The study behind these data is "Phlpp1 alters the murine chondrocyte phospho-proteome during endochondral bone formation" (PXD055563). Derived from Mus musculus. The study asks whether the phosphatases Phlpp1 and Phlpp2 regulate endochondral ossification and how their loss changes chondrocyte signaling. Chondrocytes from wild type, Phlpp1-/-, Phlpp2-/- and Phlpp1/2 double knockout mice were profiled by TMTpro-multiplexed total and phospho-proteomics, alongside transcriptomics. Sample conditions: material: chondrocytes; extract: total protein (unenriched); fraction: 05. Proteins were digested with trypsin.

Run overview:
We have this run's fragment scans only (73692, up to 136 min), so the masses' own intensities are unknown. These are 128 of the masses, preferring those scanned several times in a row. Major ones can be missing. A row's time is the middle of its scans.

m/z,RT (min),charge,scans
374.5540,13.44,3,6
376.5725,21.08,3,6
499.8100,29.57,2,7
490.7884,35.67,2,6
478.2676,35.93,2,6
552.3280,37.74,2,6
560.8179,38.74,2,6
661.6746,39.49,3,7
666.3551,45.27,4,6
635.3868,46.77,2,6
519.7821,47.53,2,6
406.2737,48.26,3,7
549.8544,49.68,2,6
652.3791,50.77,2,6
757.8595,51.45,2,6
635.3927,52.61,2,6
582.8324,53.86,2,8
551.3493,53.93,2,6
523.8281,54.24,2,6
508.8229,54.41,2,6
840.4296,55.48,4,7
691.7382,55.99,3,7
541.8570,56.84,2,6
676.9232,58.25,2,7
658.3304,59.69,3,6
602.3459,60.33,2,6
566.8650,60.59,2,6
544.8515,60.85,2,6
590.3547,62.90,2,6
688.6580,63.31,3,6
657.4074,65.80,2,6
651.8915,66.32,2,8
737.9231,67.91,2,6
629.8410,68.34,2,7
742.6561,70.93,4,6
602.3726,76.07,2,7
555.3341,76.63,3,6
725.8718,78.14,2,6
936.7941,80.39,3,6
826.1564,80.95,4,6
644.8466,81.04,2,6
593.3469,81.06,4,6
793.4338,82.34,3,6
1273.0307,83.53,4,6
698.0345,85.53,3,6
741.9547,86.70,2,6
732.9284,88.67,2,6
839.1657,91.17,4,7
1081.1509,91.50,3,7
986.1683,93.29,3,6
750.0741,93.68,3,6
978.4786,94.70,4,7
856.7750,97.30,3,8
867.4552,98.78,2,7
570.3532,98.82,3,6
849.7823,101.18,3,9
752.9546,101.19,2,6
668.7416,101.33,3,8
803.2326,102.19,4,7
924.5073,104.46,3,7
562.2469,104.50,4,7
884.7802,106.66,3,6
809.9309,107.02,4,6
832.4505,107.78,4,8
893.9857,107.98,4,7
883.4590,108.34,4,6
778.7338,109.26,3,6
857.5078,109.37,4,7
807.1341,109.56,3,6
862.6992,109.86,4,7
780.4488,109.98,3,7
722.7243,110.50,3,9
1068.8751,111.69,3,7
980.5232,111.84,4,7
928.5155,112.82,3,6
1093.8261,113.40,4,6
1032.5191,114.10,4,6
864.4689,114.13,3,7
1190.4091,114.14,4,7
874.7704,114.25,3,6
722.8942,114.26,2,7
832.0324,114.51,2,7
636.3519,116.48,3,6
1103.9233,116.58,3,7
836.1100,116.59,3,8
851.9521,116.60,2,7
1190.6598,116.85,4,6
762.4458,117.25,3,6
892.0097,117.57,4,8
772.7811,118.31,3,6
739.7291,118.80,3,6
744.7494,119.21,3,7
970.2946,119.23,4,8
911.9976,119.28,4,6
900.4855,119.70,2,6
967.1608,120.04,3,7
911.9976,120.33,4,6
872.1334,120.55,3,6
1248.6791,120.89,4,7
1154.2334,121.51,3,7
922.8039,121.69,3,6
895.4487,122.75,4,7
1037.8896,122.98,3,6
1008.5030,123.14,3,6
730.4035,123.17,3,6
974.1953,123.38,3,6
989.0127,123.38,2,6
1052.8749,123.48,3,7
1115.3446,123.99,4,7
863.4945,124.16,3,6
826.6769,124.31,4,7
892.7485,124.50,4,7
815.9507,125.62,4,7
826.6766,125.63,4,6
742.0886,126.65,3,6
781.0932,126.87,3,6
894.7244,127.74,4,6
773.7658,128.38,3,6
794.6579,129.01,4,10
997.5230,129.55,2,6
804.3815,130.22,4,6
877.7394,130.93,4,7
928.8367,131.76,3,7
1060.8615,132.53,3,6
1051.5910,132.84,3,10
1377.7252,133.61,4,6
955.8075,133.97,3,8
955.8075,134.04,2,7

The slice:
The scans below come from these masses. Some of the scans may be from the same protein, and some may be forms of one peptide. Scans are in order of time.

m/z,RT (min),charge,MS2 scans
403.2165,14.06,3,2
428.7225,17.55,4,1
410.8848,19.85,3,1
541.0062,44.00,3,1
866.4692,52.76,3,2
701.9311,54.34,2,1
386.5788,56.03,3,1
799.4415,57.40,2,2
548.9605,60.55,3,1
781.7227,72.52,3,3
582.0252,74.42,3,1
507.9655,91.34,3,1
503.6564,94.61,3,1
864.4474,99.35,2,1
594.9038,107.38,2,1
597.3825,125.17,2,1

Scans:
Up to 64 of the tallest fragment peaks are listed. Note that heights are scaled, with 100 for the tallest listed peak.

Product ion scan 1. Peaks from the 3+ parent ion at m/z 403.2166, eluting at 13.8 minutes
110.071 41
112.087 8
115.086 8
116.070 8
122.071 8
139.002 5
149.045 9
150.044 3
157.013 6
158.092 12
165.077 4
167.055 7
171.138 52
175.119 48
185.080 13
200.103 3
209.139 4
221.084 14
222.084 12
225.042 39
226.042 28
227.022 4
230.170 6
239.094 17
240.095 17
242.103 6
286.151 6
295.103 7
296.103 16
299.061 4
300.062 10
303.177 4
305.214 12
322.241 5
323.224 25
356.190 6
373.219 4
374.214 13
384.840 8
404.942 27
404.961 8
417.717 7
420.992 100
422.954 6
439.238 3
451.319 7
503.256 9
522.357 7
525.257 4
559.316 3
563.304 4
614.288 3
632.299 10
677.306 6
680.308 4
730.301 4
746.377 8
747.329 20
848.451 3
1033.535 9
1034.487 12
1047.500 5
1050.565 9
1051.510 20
Fragment matches:
175.119 y1 +R
303.177 y2 +Q
374.214 y3 +A
503.256 y4 +E
632.299 y5 +E
747.329 y6 +D
417.717 b4^2
158.092 y1-17
286.151 y2-17
614.288 y5-18
730.301 y6-17
559.316 b2-17
112.087 imm R-17
305.214 intact tag
Proposed sequence: [TMTpro]-RDEEAQR
Conf.: 0.99

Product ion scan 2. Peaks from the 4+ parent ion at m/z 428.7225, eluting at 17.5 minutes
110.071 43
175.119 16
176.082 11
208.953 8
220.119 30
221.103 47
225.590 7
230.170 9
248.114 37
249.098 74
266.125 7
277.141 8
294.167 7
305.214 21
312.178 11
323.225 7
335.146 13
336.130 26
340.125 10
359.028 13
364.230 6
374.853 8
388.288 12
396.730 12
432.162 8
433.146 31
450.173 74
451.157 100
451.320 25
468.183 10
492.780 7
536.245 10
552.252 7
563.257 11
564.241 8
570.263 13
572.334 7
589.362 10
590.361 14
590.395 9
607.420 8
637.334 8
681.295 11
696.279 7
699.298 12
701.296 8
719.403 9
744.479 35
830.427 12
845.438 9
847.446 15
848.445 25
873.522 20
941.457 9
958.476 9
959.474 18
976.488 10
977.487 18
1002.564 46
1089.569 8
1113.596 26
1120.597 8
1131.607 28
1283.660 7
Fragment matches:
451.320 y1 +K[TMTpro]
607.420 y2 +R
744.479 y3 +H
873.522 y4 +E
1002.564 y5 +E
1131.607 y6 +E
266.125 b2 +QH
468.183 b4 +SD
590.395 y2-17
364.230 y3-17^2
492.780 y5-18^2
1113.596 y6-18
248.114 b2-18
249.098 b2-17
335.146 b3-18
336.130 b3-17
450.173 b4-18
451.157 b4-17
225.590 b4-18^2
563.257 b5-18
564.241 b5-17
294.167 HR internal
340.125 HSD internal
552.252 EEHR internal
110.071 imm H
305.214 intact tag
Proposed sequence: QHSDLEEEHRK[TMTpro]
Conf.: 0.99

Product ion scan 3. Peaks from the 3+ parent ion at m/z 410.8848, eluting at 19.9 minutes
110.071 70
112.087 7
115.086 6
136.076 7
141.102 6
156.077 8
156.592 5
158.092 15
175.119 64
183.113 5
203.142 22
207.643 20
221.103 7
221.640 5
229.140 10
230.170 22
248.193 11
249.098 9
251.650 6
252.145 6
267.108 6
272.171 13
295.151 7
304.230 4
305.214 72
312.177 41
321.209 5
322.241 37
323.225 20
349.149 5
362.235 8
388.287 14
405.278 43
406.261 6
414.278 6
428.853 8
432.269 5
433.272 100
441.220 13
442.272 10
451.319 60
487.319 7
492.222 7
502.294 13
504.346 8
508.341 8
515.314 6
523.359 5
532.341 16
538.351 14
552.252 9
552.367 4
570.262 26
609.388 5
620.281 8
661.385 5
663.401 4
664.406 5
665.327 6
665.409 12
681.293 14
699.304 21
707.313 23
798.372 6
Fragment matches:
175.119 y1 +R
312.177 y2 +H
156.592 y2^2
441.220 y3 +E
570.262 y4 +E
699.304 y5 +E
798.372 y6 +V
433.272 b1 +[TMTpro]-Q
532.341 b2 +V
661.385 b3 +E
158.092 y1-17
295.151 y2-17
552.252 y4-18
681.293 y5-18
515.314 b2-17
405.278 a1
504.346 a2
249.098 EH-18 internal
267.108 EH internal
110.071 imm H
112.087 imm R-17
305.214 intact tag
Proposed sequence: [TMTpro]-QVEEEHR
Conf.: 0.99

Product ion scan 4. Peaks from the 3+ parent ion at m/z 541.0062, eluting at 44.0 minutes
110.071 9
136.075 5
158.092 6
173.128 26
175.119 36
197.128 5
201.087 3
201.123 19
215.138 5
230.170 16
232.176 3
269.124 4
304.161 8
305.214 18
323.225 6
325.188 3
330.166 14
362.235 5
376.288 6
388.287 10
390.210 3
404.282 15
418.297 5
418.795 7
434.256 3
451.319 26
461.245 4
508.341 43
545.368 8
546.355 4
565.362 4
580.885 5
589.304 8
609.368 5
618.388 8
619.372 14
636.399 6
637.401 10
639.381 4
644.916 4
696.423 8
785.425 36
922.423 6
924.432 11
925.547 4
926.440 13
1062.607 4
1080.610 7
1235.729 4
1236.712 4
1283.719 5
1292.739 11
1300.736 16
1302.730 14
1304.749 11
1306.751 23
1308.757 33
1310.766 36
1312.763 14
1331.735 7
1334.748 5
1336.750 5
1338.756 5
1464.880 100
Fragment matches:
175.119 y1 +R
390.210 y4 +GAS
461.245 y5 +A
589.304 y7 +GA
785.425 y9 +PV
609.368 y10^2 +K[TMTpro]
404.282 b1 +[TMTpro]-V
418.795 b2^2 +K[TMTpro]
545.368 b5^2 +PVG
580.885 b6^2 +A
644.916 b8^2 +AG
158.092 y1-17
508.341 b4-17^2
636.399 b8-17^2
376.288 a1
325.188 PVGA internal
305.214 intact tag
Proposed sequence: [TMTpro]-VK[TMTpro]PVGAAGASR
Conf.: 0.99

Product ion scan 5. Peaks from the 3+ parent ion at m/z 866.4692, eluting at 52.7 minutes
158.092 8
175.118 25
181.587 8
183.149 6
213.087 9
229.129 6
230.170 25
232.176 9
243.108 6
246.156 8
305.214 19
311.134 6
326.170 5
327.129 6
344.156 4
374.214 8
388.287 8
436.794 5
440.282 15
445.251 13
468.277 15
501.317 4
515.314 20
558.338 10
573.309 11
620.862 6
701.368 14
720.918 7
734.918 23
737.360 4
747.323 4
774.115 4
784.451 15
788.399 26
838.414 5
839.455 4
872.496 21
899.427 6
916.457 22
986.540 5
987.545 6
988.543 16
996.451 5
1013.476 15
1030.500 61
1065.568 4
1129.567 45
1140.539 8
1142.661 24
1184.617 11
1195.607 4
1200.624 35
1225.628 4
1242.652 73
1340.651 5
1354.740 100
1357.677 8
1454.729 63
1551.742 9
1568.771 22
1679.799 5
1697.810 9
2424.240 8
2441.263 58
Fragment matches:
175.118 y1 +R
246.156 y2 +A
374.214 y3 +Q
445.251 y4 +A
573.309 y5 +Q
701.368 y6 +Q
788.399 y7 +S
916.457 y8 +Q
1030.500 y9 +N
1129.567 y10 +V
1242.652 y11 +I
1357.677 y12 +D
1454.729 y13 +P
1568.771 y14 +N
1697.810 y15 +E
1065.568 y16^2 +K[TMTpro]
468.277 b1 +[TMTpro]-Y
515.314 b3^2 +K[TMTpro]E
620.862 b5^2 +NP
734.918 b7^2 +DI
784.451 b8^2 +V
158.092 y1-17
229.129 y2-17
899.427 y8-17
1013.476 y9-17
1225.628 y11-17
1340.651 y12-17
1551.742 y14-17
1679.799 y15-18
440.282 a1
213.087 PD internal
243.108 NQ internal
326.170 PDI internal
327.129 NPD internal
344.156 QSQ internal
305.214 intact tag
Proposed sequence: [TMTpro]-YK[TMTpro]ENPDIVNQSQQAQAR
Conf.: 0.99

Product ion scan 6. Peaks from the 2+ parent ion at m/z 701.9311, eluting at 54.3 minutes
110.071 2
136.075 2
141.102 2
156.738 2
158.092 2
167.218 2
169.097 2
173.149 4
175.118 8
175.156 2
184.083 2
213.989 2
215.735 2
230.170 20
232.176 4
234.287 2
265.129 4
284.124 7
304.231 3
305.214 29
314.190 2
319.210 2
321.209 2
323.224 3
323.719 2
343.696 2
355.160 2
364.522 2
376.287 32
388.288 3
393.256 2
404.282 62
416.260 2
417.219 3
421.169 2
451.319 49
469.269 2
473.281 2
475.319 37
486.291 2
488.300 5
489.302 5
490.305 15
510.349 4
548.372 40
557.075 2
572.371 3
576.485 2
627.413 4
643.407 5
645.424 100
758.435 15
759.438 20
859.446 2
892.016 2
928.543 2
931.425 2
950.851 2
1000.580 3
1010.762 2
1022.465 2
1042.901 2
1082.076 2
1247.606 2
Fragment matches:
451.319 y1 +K[TMTpro]
548.372 y2 +P
645.424 y3 +P
928.543 y6 +PAD
404.282 b1 +[TMTpro]-V
475.319 b2 +A
572.371 b3 +P
643.407 b4 +A
758.435 b5 +D
627.413 y3-18
376.287 a1
141.102 AP-28 internal
169.097 AP internal
284.124 PAD internal
355.160 APAD internal
305.214 intact tag
Proposed sequence: [TMTpro]-VAPADPPK[TMTpro]
Conf.: 0.99

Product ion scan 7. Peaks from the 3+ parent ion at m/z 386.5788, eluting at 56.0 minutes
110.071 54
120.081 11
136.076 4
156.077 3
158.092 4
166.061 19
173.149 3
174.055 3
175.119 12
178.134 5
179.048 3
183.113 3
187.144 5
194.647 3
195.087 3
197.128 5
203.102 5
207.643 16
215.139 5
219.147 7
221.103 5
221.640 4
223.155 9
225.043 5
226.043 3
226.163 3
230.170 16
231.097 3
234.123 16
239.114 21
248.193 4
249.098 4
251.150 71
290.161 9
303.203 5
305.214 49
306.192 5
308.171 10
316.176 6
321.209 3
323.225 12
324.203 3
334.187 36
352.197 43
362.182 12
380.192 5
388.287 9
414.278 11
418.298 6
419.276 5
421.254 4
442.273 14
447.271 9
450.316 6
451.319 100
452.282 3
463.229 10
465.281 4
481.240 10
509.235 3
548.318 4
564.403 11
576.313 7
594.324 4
Fragment matches:
451.319 y1 +K[TMTpro]
226.163 y1^2
564.403 y2 +L
251.150 b2 +IH
352.197 b3 +T
465.281 b4 +L
594.324 b5 +E
334.187 b3-18
447.271 b4-18
576.313 b5-18
223.155 a2
324.203 a3
187.144 TL-28 internal
197.128 TL-18 internal
215.139 TL internal
221.103 HT-18 internal
239.114 HT internal
481.240 HTLE internal
110.071 imm H
305.214 intact tag
Proposed sequence: IHTLELK[TMTpro]
Conf.: 0.95

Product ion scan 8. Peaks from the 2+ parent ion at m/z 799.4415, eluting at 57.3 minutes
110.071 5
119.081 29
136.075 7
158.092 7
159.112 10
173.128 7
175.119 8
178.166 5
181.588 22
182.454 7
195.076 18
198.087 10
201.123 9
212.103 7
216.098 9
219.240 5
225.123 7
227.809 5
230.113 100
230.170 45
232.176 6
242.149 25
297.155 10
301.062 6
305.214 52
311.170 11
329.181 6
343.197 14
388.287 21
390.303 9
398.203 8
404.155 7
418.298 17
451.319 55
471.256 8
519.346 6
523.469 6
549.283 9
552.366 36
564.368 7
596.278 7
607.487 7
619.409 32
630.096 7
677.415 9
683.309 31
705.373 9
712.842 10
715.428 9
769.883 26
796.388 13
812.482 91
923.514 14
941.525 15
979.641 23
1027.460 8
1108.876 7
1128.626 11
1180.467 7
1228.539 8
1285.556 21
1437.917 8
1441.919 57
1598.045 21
Fragment matches:
451.319 y1 +K[TMTpro]
552.366 y2 +T
715.428 y3 +Y
812.482 y4 +P
941.525 y5 +E
230.113 b2 +TQ
343.197 b3 +I
471.256 b4 +Q
923.514 y5-18
212.103 b2-18
311.170 IQS-18 internal
329.181 IQS internal
136.075 imm Y
305.214 intact tag
Proposed sequence: TQIQSVEPYTK[TMTpro]
Conf.: 0.99

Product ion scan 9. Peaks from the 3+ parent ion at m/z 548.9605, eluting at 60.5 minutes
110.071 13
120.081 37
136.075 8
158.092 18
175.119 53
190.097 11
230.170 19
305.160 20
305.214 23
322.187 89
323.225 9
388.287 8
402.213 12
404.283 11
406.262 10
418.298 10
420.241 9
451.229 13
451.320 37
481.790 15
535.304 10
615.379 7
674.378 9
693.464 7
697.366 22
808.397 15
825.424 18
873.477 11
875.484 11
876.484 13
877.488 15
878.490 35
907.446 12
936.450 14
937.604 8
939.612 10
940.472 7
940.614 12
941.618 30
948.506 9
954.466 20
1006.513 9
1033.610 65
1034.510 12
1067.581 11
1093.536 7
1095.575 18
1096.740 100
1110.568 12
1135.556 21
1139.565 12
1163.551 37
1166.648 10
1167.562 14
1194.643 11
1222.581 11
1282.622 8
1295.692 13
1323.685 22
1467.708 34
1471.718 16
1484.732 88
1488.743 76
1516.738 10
Fragment matches:
175.119 y1 +R
322.187 y2 +F
451.229 y3 +E
697.366 y5 +FV
825.424 y6 +Q
954.466 y7 +E
1110.568 y8 +R
406.262 b1 +[TMTpro]-T
535.304 b2 +E
948.506 b5 +REQ
1095.575 b6 +F
1194.643 b7 +V
1323.685 b8 +E
158.092 y1-17
305.160 y2-17
808.397 y6-17
936.450 y7-18
1093.536 y8-17
1222.581 y9-17
674.378 b3-17
402.213 b4-17^2
1067.581 a6
1166.648 a7
1295.692 a8
120.081 imm F
305.214 intact tag
Proposed sequence: [TMTpro]-TEREQFVEFR
Conf.: 0.99

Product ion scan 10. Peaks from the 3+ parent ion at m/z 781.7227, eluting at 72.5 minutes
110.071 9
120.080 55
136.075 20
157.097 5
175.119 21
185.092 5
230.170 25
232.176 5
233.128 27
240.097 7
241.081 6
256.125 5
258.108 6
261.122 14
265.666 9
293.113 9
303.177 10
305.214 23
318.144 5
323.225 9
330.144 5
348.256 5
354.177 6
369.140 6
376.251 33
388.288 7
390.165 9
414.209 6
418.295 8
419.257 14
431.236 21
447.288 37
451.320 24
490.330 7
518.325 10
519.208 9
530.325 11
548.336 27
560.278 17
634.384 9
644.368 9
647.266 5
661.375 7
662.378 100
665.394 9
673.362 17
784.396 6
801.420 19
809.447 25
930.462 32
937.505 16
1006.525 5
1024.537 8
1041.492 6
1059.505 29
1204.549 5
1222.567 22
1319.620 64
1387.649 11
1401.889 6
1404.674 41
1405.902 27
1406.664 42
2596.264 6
Fragment matches:
175.119 y1 +R
303.177 y2 +Q
431.236 y3 +Q
560.278 y4 +E
673.362 y5 +L
801.420 y6 +Q
930.462 y7 +E
1059.505 y8 +E
1222.567 y9 +Y
1319.620 y10 +P
1406.664 y11 +S
376.251 b1 +[TMTpro]-A
447.288 b2 +A
548.336 b3 +T
662.378 b4 +N
809.447 b5 +F
937.505 b6 +Q
1024.537 b7 +S
414.209 y3-17
784.396 y6-17
1041.492 y8-18
1204.549 y9-18
530.325 b3-18
644.368 b4-18
1006.525 b7-18
348.256 a1
634.384 a4
157.097 SP-28 internal
185.092 SP internal
233.128 PY-28 internal
240.097 EQ-18 internal
258.108 EQ internal
261.122 PY internal
293.113 YE internal
390.165 PYE internal
519.208 PYEE internal
647.266 PYEEQ internal
120.080 imm F
136.075 imm Y
305.214 intact tag
Proposed sequence: [TMTpro]-AATNFQSPYEEQLEQQR
Conf.: 0.99

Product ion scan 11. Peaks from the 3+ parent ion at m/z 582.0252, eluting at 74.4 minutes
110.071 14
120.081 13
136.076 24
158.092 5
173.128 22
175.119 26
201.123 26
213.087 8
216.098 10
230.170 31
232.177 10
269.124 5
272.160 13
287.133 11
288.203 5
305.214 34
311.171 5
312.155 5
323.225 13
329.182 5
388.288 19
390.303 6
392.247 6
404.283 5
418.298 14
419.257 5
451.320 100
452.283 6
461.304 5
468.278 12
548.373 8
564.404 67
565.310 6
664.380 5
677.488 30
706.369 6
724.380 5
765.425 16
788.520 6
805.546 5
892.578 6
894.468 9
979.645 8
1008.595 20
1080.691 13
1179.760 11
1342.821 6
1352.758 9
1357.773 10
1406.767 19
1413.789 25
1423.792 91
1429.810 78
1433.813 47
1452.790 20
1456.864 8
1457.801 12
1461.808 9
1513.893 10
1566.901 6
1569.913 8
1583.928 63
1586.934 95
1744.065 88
Fragment matches:
175.119 y1 +R
288.203 y2 +L
565.310 y4 +YN
664.380 y5 +V
765.425 y6 +T
894.468 y7 +E
418.298 b1 +[TMTpro]-L
979.645 b3 +K[TMTpro]E
1080.691 b4 +T
1179.760 b5 +V
1342.821 b6 +Y
1456.864 b7 +N
158.092 y1-17
390.303 a1
1744.065 precursor
136.076 imm Y
305.214 intact tag
Proposed sequence: [TMTpro]-LK[TMTpro]ETVYNLR
Conf.: 0.90

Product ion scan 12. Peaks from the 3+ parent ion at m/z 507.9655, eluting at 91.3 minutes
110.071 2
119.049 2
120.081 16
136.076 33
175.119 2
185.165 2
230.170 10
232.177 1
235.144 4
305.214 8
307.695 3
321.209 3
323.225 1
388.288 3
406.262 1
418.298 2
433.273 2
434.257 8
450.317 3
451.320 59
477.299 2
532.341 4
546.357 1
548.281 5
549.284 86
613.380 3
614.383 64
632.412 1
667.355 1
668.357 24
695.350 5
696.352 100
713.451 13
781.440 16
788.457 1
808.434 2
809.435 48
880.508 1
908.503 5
Fragment matches:
451.320 y1 +K[TMTpro]
614.383 y2 +Y
307.695 y2^2
713.451 y3 +V
434.257 b1 +[TMTpro]-E
549.284 b2 +D
696.352 b3 +F
809.435 b4 +L
908.503 b5 +V
406.262 a1
668.357 a3
781.440 a4
880.508 a5
120.081 imm F
136.076 imm Y
305.214 intact tag
Proposed sequence: [TMTpro]-EDFLVYK[TMTpro]
Conf.: 0.99

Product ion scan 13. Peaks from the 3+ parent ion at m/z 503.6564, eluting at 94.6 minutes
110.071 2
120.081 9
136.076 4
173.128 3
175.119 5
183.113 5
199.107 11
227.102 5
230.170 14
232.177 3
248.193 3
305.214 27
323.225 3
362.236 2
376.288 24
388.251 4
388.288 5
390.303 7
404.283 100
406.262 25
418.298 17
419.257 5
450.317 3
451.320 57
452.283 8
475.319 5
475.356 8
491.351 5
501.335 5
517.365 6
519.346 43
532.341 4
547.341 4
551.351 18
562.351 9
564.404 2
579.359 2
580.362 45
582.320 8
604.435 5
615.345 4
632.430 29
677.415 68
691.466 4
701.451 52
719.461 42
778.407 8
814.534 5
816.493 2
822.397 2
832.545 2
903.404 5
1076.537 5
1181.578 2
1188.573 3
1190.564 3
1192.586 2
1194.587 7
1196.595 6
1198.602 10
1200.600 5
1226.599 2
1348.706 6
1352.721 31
Fragment matches:
451.320 y1 +K[TMTpro]
580.362 y2 +E
677.415 y3 +P
406.262 b1 +[TMTpro]-T
519.346 b2 +L
632.430 b3 +L
719.461 b4 +S
832.545 b5 +L
562.351 y2-18
501.335 b2-18
701.451 b4-18
814.534 b5-18
491.351 a2
604.435 a3
691.466 a4
199.107 PE-28 internal
227.102 PE internal
305.214 intact tag
Proposed sequence: [TMTpro]-TLLSLPEK[TMTpro]
Conf.: 0.99

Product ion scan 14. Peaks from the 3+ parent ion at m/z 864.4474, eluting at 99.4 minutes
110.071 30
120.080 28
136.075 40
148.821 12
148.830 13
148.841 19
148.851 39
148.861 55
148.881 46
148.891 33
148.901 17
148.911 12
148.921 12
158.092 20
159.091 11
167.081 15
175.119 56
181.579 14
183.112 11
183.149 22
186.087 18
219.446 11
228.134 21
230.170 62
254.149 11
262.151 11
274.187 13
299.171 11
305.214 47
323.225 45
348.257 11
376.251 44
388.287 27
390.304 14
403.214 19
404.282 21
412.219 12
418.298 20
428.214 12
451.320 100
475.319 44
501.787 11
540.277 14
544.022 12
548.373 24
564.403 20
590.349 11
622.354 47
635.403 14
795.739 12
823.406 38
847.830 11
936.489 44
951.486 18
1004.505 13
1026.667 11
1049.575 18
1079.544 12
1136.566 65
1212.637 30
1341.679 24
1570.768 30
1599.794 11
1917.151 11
Fragment matches:
175.119 y1 +R
274.187 y2 +V
823.406 y7
936.489 y8 +L
1049.575 y9 +I
1212.637 y10 +Y
1341.679 y11 +E
376.251 b1 +[TMTpro]-A
475.319 b2 +V
622.354 b3 +M[Oxidation]
951.486 b6 +NSQ
1079.544 b7 +Q
1136.566 b8 +G
158.092 y1-17
348.257 a1
299.171 QGI internal
428.214 QGIE internal
136.075 imm Y
305.214 intact tag
Proposed sequence: [TMTpro]-AVM[Oxidation]NSQQGIEYILSNQGYVR with an M+1 precursor
Conf.: 0.99

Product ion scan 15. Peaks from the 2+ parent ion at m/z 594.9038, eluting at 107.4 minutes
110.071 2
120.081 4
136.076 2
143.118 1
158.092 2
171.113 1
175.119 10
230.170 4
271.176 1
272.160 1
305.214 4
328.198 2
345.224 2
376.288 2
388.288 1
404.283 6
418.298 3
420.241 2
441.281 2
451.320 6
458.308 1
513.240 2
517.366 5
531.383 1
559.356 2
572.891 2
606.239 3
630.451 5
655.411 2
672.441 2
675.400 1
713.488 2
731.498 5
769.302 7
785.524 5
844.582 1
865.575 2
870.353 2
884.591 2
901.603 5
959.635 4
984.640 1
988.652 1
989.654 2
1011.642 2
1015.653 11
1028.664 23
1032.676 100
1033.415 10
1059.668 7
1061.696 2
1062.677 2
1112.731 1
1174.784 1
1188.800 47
Fragment matches:
175.119 y1 +R
345.224 y3 +GI
458.308 y4 +L
559.356 y5 +T
672.441 y6 +L
785.524 y7 +L
404.283 b1 +[TMTpro]-V
517.366 b2 +L
630.451 b3 +L
731.498 b4 +T
844.582 b5 +L
901.603 b6 +G
158.092 y1-17
271.176 y2-17
328.198 y3-17
441.281 y4-17
655.411 y6-17
713.488 b4-18
376.288 a1
1188.800 precursor
305.214 intact tag
Proposed sequence: [TMTpro]-VLLTLGIR
Conf.: 0.99

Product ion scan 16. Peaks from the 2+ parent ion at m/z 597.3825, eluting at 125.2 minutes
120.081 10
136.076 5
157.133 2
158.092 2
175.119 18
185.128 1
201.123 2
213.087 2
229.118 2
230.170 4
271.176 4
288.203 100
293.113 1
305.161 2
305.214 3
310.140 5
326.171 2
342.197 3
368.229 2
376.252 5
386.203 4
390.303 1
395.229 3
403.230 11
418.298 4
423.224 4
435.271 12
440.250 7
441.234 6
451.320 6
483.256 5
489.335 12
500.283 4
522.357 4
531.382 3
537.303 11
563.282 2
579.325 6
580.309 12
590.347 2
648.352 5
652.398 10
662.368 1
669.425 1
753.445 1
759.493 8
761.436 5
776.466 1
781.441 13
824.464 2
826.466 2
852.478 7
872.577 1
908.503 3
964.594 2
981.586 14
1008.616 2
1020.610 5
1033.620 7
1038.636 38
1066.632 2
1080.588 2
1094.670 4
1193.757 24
Fragment matches:
175.119 y1 +R
435.271 y3 +LF
776.466 y6 +LLD
418.298 b1 +[TMTpro]-L
531.382 b2 +L
759.493 b4 +LD
872.577 b5 +L
158.092 y1-17
305.161 y2-17
390.303 a1
1193.757 precursor
120.081 imm F
305.214 intact tag
Proposed sequence: [TMTpro]-LLLDLFR
Conf.: 0.45
Other candidates: [TMTpro]-IILDLFR (prob. 0.45)
Likely also present: [TMTpro]-VEDLFLTFAK[TMTpro] (3+, m/z 597.69): y1 451.320, y2 522.357, b3 648.352, y3 669.425, b4 761.436, b5 908.503

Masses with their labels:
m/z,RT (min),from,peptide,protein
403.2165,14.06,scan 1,[TMTpro]-RDEEAQR,Golim4 (or a close relative)
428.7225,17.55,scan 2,QHSDLEEEHRK[TMTpro],Golim4
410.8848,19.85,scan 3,[TMTpro]-QVEEEHR,Golim4
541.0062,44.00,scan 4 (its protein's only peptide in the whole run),[TMTpro]-VK[TMTpro]PVGAAGASR,Klrg2 (rests on one peptide)
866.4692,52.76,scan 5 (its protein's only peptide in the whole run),[TMTpro]-YK[TMTpro]ENPDIVNQSQQAQAR,Arih2 (rests on one peptide)
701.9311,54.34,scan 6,[TMTpro]-VAPADPPK[TMTpro],a variant or close relative of Inf2
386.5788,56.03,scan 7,IHTLELK[TMTpro],Ccar2
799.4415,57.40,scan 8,TQIQSVEPYTK[TMTpro],Stat3
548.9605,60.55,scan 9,[TMTpro]-TEREQFVEFR,Calu
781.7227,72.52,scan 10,[TMTpro]-AATNFQSPYEEQLEQQR,Golim4
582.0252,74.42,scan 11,[TMTpro]-LK[TMTpro]ETVYNLR,Golim4
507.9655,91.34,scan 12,[TMTpro]-EDFLVYK[TMTpro],Golim4
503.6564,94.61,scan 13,[TMTpro]-TLLSLPEK[TMTpro],Ccar2
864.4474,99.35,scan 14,[TMTpro]-AVM[Oxidation]NSQQGIEYILSNQGYVR with an M+1 precursor,Inf2
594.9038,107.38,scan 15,[TMTpro]-VLLTLGIR,Ccar2
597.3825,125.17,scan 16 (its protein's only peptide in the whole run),[TMTpro]-LLLDLFR (I or L uncertain),Slc22a4 (or a close relative) (rests on one peptide)

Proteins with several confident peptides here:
- Scans 1, 2, 3, 10, 11 and 12: 6 peptides of Golgi integral membrane protein 4 (Golim4, Q8BXA1). These scans cover residues 87-93, 131-141, 171-179, 298-304, 362-378 and 383-389 of its 655 residues. 1 of the peptides could also come from a close relative.
- Scans 6 and 14: 2 peptides of Inverted formin-2 (Inf2, Q0GNC1) or of its close relatives.
- Scans 7, 13 and 15: 3 peptides of Cell cycle and apoptosis regulator protein 2 (Ccar2, Q8VDP4). These scans cover residues 558-565, 727-734 and 832-838 of its 922 residues.